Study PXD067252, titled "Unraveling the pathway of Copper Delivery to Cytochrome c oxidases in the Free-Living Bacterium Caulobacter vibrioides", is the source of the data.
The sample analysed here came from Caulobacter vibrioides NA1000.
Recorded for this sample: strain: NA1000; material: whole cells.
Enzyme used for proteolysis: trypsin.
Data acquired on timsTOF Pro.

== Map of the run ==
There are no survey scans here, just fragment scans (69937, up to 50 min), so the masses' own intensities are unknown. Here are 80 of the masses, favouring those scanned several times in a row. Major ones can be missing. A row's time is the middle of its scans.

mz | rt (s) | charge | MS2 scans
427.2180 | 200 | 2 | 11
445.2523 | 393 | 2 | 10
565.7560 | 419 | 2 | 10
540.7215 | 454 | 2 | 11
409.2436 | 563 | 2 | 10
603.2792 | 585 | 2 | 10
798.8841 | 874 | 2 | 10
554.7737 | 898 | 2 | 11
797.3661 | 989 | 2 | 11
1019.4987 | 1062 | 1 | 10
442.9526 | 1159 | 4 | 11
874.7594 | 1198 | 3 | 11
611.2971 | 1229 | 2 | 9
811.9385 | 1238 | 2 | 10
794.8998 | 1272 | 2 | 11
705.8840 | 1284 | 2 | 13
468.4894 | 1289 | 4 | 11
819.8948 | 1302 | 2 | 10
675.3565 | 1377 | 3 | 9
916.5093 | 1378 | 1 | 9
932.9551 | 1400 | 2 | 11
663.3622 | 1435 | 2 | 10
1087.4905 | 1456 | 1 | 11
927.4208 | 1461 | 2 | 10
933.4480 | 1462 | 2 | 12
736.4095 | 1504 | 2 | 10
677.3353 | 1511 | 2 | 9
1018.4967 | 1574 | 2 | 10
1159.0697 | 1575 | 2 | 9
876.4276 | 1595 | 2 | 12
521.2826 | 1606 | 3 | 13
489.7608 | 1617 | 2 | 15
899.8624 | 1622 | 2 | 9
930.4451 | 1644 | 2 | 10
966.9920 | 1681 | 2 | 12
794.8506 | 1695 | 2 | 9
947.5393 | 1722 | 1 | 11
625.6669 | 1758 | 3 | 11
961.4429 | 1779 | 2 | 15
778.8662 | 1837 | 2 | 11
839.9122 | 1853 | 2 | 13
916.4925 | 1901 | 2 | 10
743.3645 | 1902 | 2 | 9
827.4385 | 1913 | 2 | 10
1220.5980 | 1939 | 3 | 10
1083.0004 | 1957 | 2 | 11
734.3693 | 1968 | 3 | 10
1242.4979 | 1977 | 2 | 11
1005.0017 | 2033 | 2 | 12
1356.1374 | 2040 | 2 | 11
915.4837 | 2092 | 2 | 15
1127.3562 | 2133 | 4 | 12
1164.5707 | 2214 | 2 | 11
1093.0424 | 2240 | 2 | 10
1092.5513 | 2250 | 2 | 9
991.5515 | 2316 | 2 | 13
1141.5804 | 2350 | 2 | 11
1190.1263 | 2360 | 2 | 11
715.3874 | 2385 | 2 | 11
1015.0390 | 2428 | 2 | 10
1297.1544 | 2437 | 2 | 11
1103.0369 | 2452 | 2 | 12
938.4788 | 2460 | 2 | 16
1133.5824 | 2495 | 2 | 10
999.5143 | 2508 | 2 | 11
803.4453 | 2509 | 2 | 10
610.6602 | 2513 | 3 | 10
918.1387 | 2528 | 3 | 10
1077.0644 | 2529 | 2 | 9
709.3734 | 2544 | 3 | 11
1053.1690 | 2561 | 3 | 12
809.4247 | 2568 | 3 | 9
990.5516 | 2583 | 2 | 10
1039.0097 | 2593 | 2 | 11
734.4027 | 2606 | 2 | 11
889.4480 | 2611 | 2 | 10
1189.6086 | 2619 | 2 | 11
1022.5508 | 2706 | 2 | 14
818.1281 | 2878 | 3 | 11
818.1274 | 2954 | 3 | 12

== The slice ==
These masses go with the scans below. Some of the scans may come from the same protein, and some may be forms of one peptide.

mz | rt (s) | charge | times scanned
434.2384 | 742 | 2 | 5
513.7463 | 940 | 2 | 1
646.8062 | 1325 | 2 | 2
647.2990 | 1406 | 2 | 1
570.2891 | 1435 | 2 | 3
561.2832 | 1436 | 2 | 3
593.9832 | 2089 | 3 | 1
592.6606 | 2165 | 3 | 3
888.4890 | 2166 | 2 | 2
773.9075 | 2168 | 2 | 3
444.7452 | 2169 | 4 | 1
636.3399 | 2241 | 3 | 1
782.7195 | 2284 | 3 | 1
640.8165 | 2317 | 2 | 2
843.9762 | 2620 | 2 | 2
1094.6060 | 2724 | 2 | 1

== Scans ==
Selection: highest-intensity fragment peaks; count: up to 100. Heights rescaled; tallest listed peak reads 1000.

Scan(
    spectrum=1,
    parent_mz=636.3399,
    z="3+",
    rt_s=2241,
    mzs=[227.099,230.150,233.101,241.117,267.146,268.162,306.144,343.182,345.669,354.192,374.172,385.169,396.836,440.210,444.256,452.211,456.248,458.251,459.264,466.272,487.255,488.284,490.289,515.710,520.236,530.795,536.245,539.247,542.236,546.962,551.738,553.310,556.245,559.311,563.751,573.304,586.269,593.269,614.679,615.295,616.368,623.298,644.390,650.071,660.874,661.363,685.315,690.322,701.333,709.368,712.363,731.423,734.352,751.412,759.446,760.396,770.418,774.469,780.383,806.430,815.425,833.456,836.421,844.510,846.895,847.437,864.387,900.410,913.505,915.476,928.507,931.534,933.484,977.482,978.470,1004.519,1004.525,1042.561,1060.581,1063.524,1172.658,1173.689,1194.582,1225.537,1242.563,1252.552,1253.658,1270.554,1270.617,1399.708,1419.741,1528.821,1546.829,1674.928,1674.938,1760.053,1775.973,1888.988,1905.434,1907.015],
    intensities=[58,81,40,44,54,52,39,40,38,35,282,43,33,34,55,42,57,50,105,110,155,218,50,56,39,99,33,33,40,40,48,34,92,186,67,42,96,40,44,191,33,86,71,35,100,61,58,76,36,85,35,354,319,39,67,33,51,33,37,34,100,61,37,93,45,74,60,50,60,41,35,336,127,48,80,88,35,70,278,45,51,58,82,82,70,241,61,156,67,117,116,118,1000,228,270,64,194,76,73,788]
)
What each peak is:
488.28 y4
644.39 y5 +R
731.42 y6 +S
844.51 y7 +L
931.53 y8 +S
466.27 y8 2+
1060.58 y9 +E
530.80 y9 2+
660.87 y11 2+ +FI
1546.83 y13 +PE
1674.93 y14 +K
1775.97 y15 +T
458.25 b4
734.35 b6 +EF
847.44 b7 +I
1063.52 b9 +ES
1419.74 b12 +LSR
1042.56 y9-H2O
1528.82 y13-H2O
343.18 b3-H2O
1907.02 prec
374.17 int. PEF
444.26 int. SLSR
456.25 int. TKPE
487.26 int. PEFI
Suggested sequence: MTKPEFIESLSRPPFK
Probability: 99%
Alternative assignments: n/a
Protein: Aldehyde dehydrogenase (CCNA_03695, A0A0H3CCV8)

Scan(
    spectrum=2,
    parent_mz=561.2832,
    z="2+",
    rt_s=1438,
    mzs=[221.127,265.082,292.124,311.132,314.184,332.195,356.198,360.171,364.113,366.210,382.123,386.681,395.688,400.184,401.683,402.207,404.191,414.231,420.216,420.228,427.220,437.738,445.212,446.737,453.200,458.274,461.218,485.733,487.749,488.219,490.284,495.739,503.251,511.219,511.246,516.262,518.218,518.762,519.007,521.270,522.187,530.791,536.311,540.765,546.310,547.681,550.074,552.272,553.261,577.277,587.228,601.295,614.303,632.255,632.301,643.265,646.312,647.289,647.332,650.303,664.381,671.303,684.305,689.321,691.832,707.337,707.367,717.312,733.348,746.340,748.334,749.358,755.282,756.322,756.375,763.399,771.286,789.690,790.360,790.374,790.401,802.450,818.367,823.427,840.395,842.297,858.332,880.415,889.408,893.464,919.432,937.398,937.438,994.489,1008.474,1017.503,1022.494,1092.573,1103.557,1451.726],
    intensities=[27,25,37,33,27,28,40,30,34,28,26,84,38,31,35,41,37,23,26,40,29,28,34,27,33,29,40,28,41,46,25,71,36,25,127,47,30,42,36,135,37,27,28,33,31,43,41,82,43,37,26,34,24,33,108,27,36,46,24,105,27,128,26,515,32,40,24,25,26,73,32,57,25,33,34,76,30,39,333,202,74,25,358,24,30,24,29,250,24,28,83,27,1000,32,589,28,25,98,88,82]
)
What each peak is: nothing assigned
Suggested sequence: unknown

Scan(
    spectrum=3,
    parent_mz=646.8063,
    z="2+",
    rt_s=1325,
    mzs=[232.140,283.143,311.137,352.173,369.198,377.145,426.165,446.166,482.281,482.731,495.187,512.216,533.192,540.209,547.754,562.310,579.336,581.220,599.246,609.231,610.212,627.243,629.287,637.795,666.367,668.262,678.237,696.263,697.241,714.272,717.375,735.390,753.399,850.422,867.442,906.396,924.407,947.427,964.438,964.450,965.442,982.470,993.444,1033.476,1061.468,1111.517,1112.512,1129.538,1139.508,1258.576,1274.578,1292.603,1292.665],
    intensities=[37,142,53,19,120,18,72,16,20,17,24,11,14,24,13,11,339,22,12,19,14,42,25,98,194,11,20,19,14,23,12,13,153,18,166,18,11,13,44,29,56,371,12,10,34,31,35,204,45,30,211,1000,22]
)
What each peak is:
232.14 y2 +GR
369.20 y3 +H
482.28 y4 +I
579.34 y5 +P
666.37 y6 +S
753.40 y7 +S
867.44 y8 +N
982.47 y9 +D
1129.54 y10 +F
311.14 b2 +YF
426.17 b3 +D
540.21 b4 +N
627.24 b5 +S
714.27 b6 +S
924.41 b8 +PI
1061.47 b9 +H
352.17 y3-NH3
562.31 y5-NH3
735.39 y7-H2O
850.42 y8-NH3
964.45 y9-H2O
965.44 y9-NH3
482.73 y9-H2O 2+
1111.52 y10-H2O
1112.51 y10-NH3
609.23 b5-H2O
610.21 b5-NH3
696.26 b6-H2O
697.24 b6-NH3
906.40 b8-H2O
283.14 a2
512.22 a4
599.25 a5
1033.48 a9
637.80 prec-H2O 2+
1292.60 prec
377.15 int. FDN
Suggested sequence: YFDNSSPIHGR
Probability: 99%
Alternative assignments: n/a
Protein: Aldehyde dehydrogenase (CCNA_03695, A0A0H3CCV8)

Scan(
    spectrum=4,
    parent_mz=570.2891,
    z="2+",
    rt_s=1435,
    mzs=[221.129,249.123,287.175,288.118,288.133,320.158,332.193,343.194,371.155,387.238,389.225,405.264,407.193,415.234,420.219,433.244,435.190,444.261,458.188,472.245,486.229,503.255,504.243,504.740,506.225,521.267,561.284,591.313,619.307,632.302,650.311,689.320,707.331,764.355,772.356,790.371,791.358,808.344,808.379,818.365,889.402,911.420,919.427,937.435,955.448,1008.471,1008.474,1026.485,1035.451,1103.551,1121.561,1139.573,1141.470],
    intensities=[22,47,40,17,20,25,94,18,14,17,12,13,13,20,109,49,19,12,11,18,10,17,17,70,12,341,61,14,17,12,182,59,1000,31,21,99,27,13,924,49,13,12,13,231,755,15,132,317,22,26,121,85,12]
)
What each peak is:
420.22 y4
521.27 y5 +T
650.31 y6 +E
707.33 y7 +G
808.38 y8 +T
955.45 y9 +F
1026.49 y10 +A
332.19 b3 +IAF
433.24 b4 +T
619.31 b6 +GE
503.26 y5-H2O
504.24 y5-NH3
632.30 y6-H2O
689.32 y7-H2O
790.37 y8-H2O
791.36 y8-NH3
937.44 y9-H2O
1008.47 y10-H2O
504.74 y10-H2O 2+
415.23 b4-H2O
591.31 a6
561.28 prec-H2O 2+
1139.57 prec
221.13 int. FT-CO
249.12 int. FT
288.12 int. TGE
320.16 int. AFT
435.19 int. FTGE
Suggested sequence: IAFTGETSTGR
Probability: 99%
Alternative assignments: n/a
Protein: Aldehyde dehydrogenase (CCNA_03695, A0A0H3CCV8)

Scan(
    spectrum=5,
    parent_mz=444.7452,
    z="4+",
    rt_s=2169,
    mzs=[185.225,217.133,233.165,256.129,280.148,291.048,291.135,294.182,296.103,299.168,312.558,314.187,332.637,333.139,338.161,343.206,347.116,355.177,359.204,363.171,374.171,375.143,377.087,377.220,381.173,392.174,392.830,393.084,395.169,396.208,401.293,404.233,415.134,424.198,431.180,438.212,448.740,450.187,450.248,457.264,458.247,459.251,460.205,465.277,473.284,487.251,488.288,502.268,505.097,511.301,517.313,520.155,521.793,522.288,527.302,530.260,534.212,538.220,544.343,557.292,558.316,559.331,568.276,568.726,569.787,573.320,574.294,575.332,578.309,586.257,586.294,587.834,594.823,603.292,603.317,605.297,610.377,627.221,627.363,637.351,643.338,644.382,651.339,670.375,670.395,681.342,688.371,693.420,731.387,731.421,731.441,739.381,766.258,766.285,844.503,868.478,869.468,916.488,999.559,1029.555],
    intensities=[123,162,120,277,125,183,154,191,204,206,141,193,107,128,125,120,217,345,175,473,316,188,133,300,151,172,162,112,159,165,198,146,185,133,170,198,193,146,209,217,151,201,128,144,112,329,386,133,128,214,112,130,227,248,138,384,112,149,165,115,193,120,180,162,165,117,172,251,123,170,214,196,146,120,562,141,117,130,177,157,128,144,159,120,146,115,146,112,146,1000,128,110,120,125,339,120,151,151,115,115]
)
Against scan 1, the neutral mass is about 131.05 Da lighter. Recurring here: that scan's y4, y5, y6 and y7. Moved by the same mass: scan 1's b6 to 603.32 (b5 here).
What each peak is:
294.18 y2 +FK
488.29 y4 +PP
644.38 y5 +R
731.42 y6 +S
844.50 y7 +L
603.32 b5
627.36 y5-NH3
314.19 y5-NH3 2+
457.26 y8-H2O 2+
521.79 y9-H2O 2+
522.29 y9-NH3 2+
586.29 b5-NH3
374.17 int. PEF
502.27 int. KPEF
Suggested sequence: TKPEFIESLSRPPFK
Probability: 90%
Alternative assignments: n/a
Protein: Aldehyde dehydrogenase (CCNA_03695, A0A0H3CCV8)

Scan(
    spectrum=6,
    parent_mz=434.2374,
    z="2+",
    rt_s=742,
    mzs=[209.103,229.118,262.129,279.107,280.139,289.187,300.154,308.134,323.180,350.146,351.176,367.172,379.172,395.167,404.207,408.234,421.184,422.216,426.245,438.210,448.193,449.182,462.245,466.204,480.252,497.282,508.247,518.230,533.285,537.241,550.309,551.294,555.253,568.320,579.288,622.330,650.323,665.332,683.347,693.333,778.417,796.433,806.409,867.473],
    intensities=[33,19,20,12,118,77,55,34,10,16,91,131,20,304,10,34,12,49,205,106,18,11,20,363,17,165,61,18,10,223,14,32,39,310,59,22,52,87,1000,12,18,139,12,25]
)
What each peak is:
289.19 y3 +AAK
426.25 y4 +H
497.28 y5 +A
568.32 y6 +A
683.35 y7 +D
796.43 y8 +L
300.15 b3 +ALD
579.29 b6 +AAH
650.32 b7 +A
408.23 y4-H2O
480.25 y5-NH3
551.29 y6-NH3
665.33 y7-H2O
778.42 y8-H2O
622.33 a7
867.47 prec
209.10 int. AH
229.12 int. LD
280.14 int. AAH
351.18 int. AAHA
395.17 int. DAAH
Suggested sequence: ALDAAHAAK
Probability: 99%
Alternative assignments: n/a
Protein: Aldehyde dehydrogenase (CCNA_03695, A0A0H3CCV8)

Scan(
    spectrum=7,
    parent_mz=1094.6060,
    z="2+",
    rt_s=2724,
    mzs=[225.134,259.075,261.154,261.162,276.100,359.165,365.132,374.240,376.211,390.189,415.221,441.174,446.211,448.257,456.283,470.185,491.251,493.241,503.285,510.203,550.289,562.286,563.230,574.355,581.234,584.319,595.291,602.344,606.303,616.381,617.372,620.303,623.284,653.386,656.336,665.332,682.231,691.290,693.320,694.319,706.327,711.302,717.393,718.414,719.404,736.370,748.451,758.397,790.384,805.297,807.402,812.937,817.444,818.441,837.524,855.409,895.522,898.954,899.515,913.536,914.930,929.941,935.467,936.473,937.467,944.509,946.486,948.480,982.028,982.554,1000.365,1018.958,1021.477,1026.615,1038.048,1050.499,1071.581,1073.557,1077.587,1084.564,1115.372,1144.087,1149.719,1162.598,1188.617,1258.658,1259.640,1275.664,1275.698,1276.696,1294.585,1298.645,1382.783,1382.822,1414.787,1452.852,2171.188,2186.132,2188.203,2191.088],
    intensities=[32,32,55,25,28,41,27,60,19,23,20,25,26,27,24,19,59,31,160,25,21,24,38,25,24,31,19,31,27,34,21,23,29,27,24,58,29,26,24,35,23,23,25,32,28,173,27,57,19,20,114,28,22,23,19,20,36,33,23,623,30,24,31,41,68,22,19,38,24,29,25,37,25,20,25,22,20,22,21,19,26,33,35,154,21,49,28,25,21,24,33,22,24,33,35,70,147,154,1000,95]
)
What each peak is:
261.15 y3 +GGK
374.24 y4 +L
503.29 y5 +E
913.54 y9
1026.62 y10 +I
1452.85 y14
1038.05 y19 2+
665.33 b5
736.37 b6 +A
807.40 b7 +A
935.47 b8 +Q
1162.60 b10 +NL
1275.66 b11 +I
895.52 y9-H2O
718.41 y14-NH3 2+
790.38 b7-NH3
1258.66 b11-NH3
2188.20 prec
510.20 int. M(ox)QYA
653.39 int. PVTLEL
Suggested sequence: LIM(ox)QYAAQNLIPVTLELGGK
Probability: 99%
Alternative assignments: n/a
Protein: Aldehyde dehydrogenase (CCNA_03695, A0A0H3CCV8)

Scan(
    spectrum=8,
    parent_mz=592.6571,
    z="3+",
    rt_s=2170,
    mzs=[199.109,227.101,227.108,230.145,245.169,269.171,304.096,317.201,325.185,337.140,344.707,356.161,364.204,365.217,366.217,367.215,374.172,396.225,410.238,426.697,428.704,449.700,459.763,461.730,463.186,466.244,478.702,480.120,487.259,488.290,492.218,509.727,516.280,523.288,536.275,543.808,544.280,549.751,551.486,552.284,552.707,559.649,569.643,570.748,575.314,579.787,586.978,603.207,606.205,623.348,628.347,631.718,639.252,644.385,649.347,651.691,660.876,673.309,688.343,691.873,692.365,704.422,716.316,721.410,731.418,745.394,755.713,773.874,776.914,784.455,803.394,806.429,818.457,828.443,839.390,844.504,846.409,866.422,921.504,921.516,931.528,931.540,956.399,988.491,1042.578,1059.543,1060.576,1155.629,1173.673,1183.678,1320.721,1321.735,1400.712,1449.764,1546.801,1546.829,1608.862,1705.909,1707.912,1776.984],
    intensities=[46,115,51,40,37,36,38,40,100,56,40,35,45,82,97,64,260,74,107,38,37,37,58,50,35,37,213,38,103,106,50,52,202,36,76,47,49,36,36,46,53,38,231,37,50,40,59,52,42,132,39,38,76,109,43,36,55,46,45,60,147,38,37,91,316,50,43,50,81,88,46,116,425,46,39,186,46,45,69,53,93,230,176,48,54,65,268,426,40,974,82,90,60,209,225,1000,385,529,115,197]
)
Same neutral mass as scan 5, in a different charge state and at about the same time. Recurring here: scan 5's y4, y5, y6 and y7.
What each peak is:
488.29 y4
644.39 y5 +R
731.42 y6 +S
366.22 y6 2+
844.50 y7 +L
931.54 y8 +S
1060.58 y9 +E
1173.67 y10 +I
1320.72 y11 +F
660.88 y11 2+
1449.76 y12 +E
1546.83 y13 +P
516.28 y13 3+
523.29 b9 2+
1042.58 y9-H2O
806.43 b14-H2O 2+
586.98 prec-NH3 3+
356.16 int. PEF-H2O
374.17 int. PEF
487.26 int. PEFI
1321.74 y11 13C
Suggested sequence: TKPEFIESLSRPPFK
Probability: 90%
Alternative assignments: n/a
Protein: Aldehyde dehydrogenase (CCNA_03695, A0A0H3CCV8)

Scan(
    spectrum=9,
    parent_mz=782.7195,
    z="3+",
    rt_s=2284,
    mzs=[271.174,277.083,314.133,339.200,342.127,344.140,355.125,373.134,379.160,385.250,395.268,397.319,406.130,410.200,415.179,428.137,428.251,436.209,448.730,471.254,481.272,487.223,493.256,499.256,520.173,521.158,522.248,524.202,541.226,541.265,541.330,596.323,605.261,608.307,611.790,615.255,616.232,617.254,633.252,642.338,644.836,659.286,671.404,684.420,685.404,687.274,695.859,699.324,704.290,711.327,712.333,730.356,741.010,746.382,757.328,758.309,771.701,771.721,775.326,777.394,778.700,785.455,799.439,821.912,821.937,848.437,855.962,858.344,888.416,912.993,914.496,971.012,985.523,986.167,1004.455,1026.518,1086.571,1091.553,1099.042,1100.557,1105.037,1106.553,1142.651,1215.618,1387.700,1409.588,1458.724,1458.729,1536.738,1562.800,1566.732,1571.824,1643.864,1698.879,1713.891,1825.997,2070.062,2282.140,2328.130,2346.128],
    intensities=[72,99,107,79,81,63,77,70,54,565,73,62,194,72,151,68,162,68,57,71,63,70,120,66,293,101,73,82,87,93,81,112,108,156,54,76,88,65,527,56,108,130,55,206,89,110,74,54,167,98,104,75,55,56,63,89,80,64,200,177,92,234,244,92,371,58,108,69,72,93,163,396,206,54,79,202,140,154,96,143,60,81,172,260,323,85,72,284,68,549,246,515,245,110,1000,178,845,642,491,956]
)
What each peak is:
385.25 y3 +PIR
684.42 y6 +NGK
799.44 y7 +D
985.52 y8 +W
493.26 y8 2+
1086.57 y9 +T
1215.62 y10 +E
608.31 y10 2+
1387.70 y12 +TA
1458.73 y13 +A
1571.82 y14 +L
821.94 y15 2+ +A
1713.89 y16 +A
971.01 y18 2+ +NL
2070.06 y19 +E
277.08 b2 +M(ox)E
406.13 b3 +E
520.17 b4 +N
633.25 b5 +L
704.29 b6 +A
775.33 b7 +A
888.42 b8 +L
271.17 y2-NH3
777.39 y14-H2O 2+
848.44 y16-H2O 2+
1026.52 y19-H2O 2+
1091.55 y20-NH3 2+
342.13 b3-CH4SO
615.26 b5-H2O
616.23 b5-NH3
687.27 b6-NH3
711.33 b7-CH4SO
757.33 b7-H2O
758.31 b7-NH3
605.26 a5
2346.13 prec
355.13 int. EEN-H2O
373.13 int. EEN
Suggested sequence: M(ox)EENLAALATAETWDNGKPIR
Probability: 99%
Alternative assignments: n/a
Protein: Aldehyde dehydrogenase (CCNA_03695, A0A0H3CCV8)

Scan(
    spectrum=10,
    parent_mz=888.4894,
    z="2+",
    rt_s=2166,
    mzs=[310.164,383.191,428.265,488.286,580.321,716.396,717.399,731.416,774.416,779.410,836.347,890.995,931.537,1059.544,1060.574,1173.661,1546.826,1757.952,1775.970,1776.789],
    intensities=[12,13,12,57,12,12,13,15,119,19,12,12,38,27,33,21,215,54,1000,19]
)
Same neutral mass as scan 8, in a different charge state and at about the same time. Shared peaks include that scan's y4, y6, y8, y9, y10 and y13.
What each peak is:
488.29 y4
731.42 y6 +SR
931.54 y8 +SL
1060.57 y9 +E
1173.66 y10 +I
1546.83 y13 +PEF
716.40 b6
1775.97 prec
Suggested sequence: TKPEFIESLSRPPFK
Probability: 90%
Alternative assignments: n/a
Protein: Aldehyde dehydrogenase (CCNA_03695, A0A0H3CCV8)

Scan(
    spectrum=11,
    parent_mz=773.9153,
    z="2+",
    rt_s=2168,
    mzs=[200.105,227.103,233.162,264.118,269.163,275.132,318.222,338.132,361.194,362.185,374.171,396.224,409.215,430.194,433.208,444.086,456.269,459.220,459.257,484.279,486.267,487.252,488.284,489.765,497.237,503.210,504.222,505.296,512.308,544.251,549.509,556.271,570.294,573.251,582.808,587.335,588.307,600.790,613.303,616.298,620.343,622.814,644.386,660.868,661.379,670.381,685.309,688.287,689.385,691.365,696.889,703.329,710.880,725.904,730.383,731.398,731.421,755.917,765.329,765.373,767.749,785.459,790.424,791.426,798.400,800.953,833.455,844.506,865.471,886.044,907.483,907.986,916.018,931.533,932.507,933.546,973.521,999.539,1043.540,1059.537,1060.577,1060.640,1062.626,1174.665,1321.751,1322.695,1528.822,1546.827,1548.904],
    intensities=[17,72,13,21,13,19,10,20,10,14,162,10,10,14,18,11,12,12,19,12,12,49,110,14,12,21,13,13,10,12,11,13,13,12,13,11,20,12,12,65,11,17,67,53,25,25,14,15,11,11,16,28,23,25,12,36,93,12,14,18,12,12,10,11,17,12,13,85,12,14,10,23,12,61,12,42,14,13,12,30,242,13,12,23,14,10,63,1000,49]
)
Compared with scan 8, the neutral mass is about 229.13 Da lighter. Shared peaks include scan 8's y4, y5, y6, y7, y8, y9 and y11 2+.
What each peak is:
488.28 y4
644.39 y5 +R
731.42 y6 +S
844.51 y7 +L
931.53 y8 +S
1060.58 y9 +E
587.34 y10 2+ +I
660.87 y11 2+ +F
227.10 b2 +PE
374.17 b3 +F
487.25 b4 +I
616.30 b5 +E
703.33 b6 +S
1059.54 b9 +LSR
1043.54 y9-NH3
685.31 b6-H2O
798.40 b7-H2O
570.29 b10-NH3 2+
459.26 a4
1546.83 prec
Suggested sequence: PEFIESLSRPPFK
Probability: 99%
Alternative assignments: n/a
Protein: Aldehyde dehydrogenase (CCNA_03695, A0A0H3CCV8)

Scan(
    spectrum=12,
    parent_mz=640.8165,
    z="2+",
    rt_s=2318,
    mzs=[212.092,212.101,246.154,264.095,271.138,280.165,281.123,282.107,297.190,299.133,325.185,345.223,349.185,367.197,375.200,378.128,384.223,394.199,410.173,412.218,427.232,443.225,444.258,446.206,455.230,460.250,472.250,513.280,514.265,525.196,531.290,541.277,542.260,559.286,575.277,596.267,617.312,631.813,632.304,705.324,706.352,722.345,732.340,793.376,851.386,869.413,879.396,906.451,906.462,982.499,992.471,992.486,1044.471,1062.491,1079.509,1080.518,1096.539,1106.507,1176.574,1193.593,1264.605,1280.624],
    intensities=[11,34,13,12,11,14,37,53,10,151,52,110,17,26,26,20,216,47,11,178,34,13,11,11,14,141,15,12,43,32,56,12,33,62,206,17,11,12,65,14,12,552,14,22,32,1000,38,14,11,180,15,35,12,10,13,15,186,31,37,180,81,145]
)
What each peak is:
246.15 y2 +AR
345.22 y3 +V
460.25 y4 +D
575.28 y5 +D
722.35 y6 +F
869.41 y7 +F
982.50 y8 +I
1096.54 y9 +N
1193.59 y10 +P
299.13 b3 +SPN
412.22 b4 +I
559.29 b5 +F
706.35 b6 +F
1106.51 b10
443.23 y4-NH3
705.32 y6-NH3
1079.51 y9-NH3
1176.57 y10-NH3
281.12 b3-H2O
282.11 b3-NH3
541.28 b5-H2O
542.26 b5-NH3
271.14 a3
384.22 a4
531.29 a5
631.81 prec-H2O 2+
632.30 prec-NH3 2+
1280.62 prec
212.10 int. PN
325.19 int. PNI
375.20 int. NIF
378.13 int. FDD
472.25 int. PNIF
525.20 int. FFDD
1080.52 y9-NH3 13C
Suggested sequence: SPNIFFDDVAR
Probability: 99%
Alternative assignments: n/a
Protein: Aldehyde dehydrogenase (CCNA_03695, A0A0H3CCV8)

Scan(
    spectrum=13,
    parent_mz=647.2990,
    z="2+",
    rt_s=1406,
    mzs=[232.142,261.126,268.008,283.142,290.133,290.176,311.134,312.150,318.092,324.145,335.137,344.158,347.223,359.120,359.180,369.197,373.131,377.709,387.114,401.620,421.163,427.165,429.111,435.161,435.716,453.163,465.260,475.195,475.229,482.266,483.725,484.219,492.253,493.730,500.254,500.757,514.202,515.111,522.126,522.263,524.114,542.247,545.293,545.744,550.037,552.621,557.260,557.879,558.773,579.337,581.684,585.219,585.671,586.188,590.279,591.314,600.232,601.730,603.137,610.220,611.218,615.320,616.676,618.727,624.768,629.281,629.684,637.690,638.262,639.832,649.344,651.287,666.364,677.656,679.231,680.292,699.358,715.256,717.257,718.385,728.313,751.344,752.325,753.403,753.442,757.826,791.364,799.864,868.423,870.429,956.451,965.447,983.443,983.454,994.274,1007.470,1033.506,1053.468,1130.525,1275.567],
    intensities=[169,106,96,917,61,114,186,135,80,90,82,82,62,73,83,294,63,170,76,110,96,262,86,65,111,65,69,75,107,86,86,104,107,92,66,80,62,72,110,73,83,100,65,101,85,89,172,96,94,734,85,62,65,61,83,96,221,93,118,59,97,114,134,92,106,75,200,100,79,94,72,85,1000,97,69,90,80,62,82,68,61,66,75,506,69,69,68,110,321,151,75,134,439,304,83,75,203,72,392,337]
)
Against scan 3, the neutral mass is about 0.99 Da heavier. Shared peaks include that scan's b2, y2, y3, y5, y6 and y7. Shifted by that mass: that scan's b6 to 715.26, y8 to 868.42, y9 to 983.45, y10 to 1130.53.
What each peak is:
232.14 y2 +GR
369.20 y3 +H
579.34 y5 +PI
290.18 y5 2+
666.36 y6 +S
753.40 y7 +S
868.42 y8 +N(deam)
983.45 y9 +D
1130.53 y10 +F
311.13 b2 +YF
715.26 b6
465.26 y4-NH3
649.34 y6-NH3
965.45 y9-H2O
483.73 y9-NH3 2+
557.26 y10-NH3 2+
610.22 b5-H2O
283.14 a2
318.09 int. DN(deam)S
Suggested sequence: YFDN(deam)SSPIHGR
Probability: 99%
Alternative assignments: n/a
Protein: Aldehyde dehydrogenase (CCNA_03695, A0A0H3CCV8)

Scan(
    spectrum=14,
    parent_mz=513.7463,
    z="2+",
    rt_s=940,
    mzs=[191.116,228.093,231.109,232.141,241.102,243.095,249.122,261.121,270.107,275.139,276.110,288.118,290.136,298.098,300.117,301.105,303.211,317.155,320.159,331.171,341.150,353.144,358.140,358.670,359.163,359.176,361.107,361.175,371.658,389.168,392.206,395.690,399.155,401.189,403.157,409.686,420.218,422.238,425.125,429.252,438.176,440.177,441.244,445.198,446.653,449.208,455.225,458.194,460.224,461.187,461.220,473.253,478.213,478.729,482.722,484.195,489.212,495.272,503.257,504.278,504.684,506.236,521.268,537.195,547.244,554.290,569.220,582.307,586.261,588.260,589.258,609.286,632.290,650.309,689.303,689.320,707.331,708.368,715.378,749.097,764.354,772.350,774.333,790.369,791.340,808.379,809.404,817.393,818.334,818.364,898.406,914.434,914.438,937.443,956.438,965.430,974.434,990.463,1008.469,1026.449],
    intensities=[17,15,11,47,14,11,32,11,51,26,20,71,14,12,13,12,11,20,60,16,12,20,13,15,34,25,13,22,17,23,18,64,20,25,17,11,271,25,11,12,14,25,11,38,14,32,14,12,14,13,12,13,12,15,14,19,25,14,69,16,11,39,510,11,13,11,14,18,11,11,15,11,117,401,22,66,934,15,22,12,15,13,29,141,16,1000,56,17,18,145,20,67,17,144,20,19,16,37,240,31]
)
Compared with scan 4, this peptide measures about 113.09 Da lighter. The peaks in common include that scan's y4, y5, y6, y7 and y8. Moved by the same mass: that scan's b4 to 320.16 (b3 here).
What each peak is:
232.14 y2 +GR
420.22 y4 +ST
521.27 y5 +T
650.31 y6 +E
707.33 y7 +G
808.38 y8 +T
320.16 b3 +AFT
503.26 y5-H2O
689.32 y7-H2O
790.37 y8-H2O
395.69 y8-H2O 2+
937.44 y9-H2O
589.26 b6-H2O
191.12 a2
249.12 int. FT
270.11 int. TGE-H2O
288.12 int. TGE
290.14 int. TST
389.17 int. TGET
Suggested sequence: AFTGETSTGR
Probability: 99%
Alternative assignments: n/a
Protein: Aldehyde dehydrogenase (CCNA_03695, A0A0H3CCV8)

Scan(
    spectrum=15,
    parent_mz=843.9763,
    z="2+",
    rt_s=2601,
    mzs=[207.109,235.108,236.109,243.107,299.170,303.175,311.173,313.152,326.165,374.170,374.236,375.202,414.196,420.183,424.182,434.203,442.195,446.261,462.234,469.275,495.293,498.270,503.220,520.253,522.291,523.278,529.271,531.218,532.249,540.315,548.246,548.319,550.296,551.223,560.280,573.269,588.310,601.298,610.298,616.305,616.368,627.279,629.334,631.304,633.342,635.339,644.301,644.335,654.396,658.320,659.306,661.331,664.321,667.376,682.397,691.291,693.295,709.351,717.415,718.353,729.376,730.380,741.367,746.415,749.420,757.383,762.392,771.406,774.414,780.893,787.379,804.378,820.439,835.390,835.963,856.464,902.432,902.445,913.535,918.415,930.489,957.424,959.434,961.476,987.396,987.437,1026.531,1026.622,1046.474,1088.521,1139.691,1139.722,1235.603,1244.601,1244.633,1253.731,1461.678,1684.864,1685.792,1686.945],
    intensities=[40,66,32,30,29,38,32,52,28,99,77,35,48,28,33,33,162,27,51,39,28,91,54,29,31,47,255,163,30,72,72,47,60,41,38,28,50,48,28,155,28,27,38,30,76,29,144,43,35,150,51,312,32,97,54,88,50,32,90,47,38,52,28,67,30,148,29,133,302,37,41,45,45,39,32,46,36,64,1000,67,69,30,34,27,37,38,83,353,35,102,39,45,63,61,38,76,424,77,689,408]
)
Compared with scan 7, this peptide measures about 501.26 Da lighter. Recurring here: that scan's y4, y9 and y10. Shifted by that mass: scan 7's b6 to 235.11 (b2 here), b8 to 434.20 (b4 here), b10 to 661.33 (b6 here), b11 to 774.41 (b7 here).
What each peak is:
374.24 y4
616.37 y6 +LE
717.42 y7 +T
913.54 y9 +PV
1026.62 y10 +I
1139.69 y11 +L
1253.73 y12 +N
235.11 b2 +YA
434.20 b4 +AQ
548.25 b5 +N
661.33 b6 +L
774.41 b7 +I
682.40 y13-H2O 2+
531.22 b5-NH3
644.30 b6-NH3
757.38 b7-NH3
207.11 a2
520.25 a5
746.42 a7
1686.95 prec
469.28 int. QNLI
Suggested sequence: YAAQNLIPVTLELGGK
Probability: 99%
Alternative assignments: n/a
Protein: Aldehyde dehydrogenase (CCNA_03695, A0A0H3CCV8)

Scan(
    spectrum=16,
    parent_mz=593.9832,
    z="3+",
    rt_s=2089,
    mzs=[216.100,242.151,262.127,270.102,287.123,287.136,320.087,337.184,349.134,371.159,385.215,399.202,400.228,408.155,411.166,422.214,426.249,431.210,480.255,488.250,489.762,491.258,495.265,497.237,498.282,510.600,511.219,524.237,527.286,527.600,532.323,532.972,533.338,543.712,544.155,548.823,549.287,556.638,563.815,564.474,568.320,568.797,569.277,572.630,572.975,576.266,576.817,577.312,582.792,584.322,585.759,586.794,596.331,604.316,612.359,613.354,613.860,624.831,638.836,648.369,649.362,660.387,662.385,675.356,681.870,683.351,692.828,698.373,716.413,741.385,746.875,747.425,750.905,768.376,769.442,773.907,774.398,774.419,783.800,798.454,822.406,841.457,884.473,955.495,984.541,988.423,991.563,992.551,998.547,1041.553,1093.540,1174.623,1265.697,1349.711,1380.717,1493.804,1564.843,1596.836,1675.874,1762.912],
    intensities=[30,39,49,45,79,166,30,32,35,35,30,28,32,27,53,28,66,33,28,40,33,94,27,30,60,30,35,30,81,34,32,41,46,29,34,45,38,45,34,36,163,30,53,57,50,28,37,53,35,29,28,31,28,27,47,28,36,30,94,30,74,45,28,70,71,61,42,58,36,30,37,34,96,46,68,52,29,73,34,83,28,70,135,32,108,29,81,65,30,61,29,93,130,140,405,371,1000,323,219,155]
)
Relative to scan 6, this peptide measures about 912.47 Da heavier. The peaks in common include scan 6's y4, y6 and y7.
What each peak is:
426.25 y4
568.32 y6 +AA
683.35 y7 +D
576.82 y11 2+
1265.70 y12 +I
1380.72 y13 +D
1493.80 y14 +I
1564.84 y15 +A
216.10 b2 +SQ
287.14 b3 +A
480.26 y5-NH3
624.83 y12-NH3 2+
681.87 y13-H2O 2+
773.91 y15-H2O 2+
774.42 y15-NH3 2+
1675.87 y16-NH3
497.24 b5-H2O
Suggested sequence: SQAIDIERALDAAHAAK
Probability: 99%
Alternative assignments: n/a
Protein: Aldehyde dehydrogenase (CCNA_03695, A0A0H3CCV8)

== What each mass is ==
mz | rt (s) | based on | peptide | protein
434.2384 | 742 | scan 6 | ALDAAHAAK | Aldehyde dehydrogenase (A0A0H3CCV8)
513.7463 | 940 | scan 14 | AFTGETSTGR | Aldehyde dehydrogenase (A0A0H3CCV8)
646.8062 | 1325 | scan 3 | YFDNSSPIHGR | Aldehyde dehydrogenase (A0A0H3CCV8)
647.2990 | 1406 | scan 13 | YFDN(deam)SSPIHGR | Aldehyde dehydrogenase (A0A0H3CCV8)
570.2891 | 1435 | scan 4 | IAFTGETSTGR | Aldehyde dehydrogenase (A0A0H3CCV8)
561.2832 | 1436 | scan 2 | unlabelled | -
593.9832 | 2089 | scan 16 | SQAIDIERALDAAHAAK | Aldehyde dehydrogenase (A0A0H3CCV8)
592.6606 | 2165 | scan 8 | TKPEFIESLSRPPFK | Aldehyde dehydrogenase (A0A0H3CCV8)
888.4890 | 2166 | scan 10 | TKPEFIESLSRPPFK | Aldehyde dehydrogenase (A0A0H3CCV8)
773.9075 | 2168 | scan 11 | PEFIESLSRPPFK | Aldehyde dehydrogenase (A0A0H3CCV8)
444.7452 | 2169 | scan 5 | TKPEFIESLSRPPFK | Aldehyde dehydrogenase (A0A0H3CCV8)
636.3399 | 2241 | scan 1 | MTKPEFIESLSRPPFK | Aldehyde dehydrogenase (A0A0H3CCV8)
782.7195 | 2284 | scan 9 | M(ox)EENLAALATAETWDNGKPIR | Aldehyde dehydrogenase (A0A0H3CCV8)
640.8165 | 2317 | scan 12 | SPNIFFDDVAR | Aldehyde dehydrogenase (A0A0H3CCV8)
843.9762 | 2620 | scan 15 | YAAQNLIPVTLELGGK | Aldehyde dehydrogenase (A0A0H3CCV8)
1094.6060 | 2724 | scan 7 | LIM(ox)QYAAQNLIPVTLELGGK | Aldehyde dehydrogenase (A0A0H3CCV8)

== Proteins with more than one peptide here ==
- Scans 1, 3, 4, 5, 6, 7, 8, 9, 10, 11, 12, 13, 14, 15 and 16: 12 peptides of Aldehyde dehydrogenase (CCNA_03695, A0A0H3CCV8). These scans cover residues 1-16, 35-45, 53-69, 91-111 and 236-277 of its 506 residues.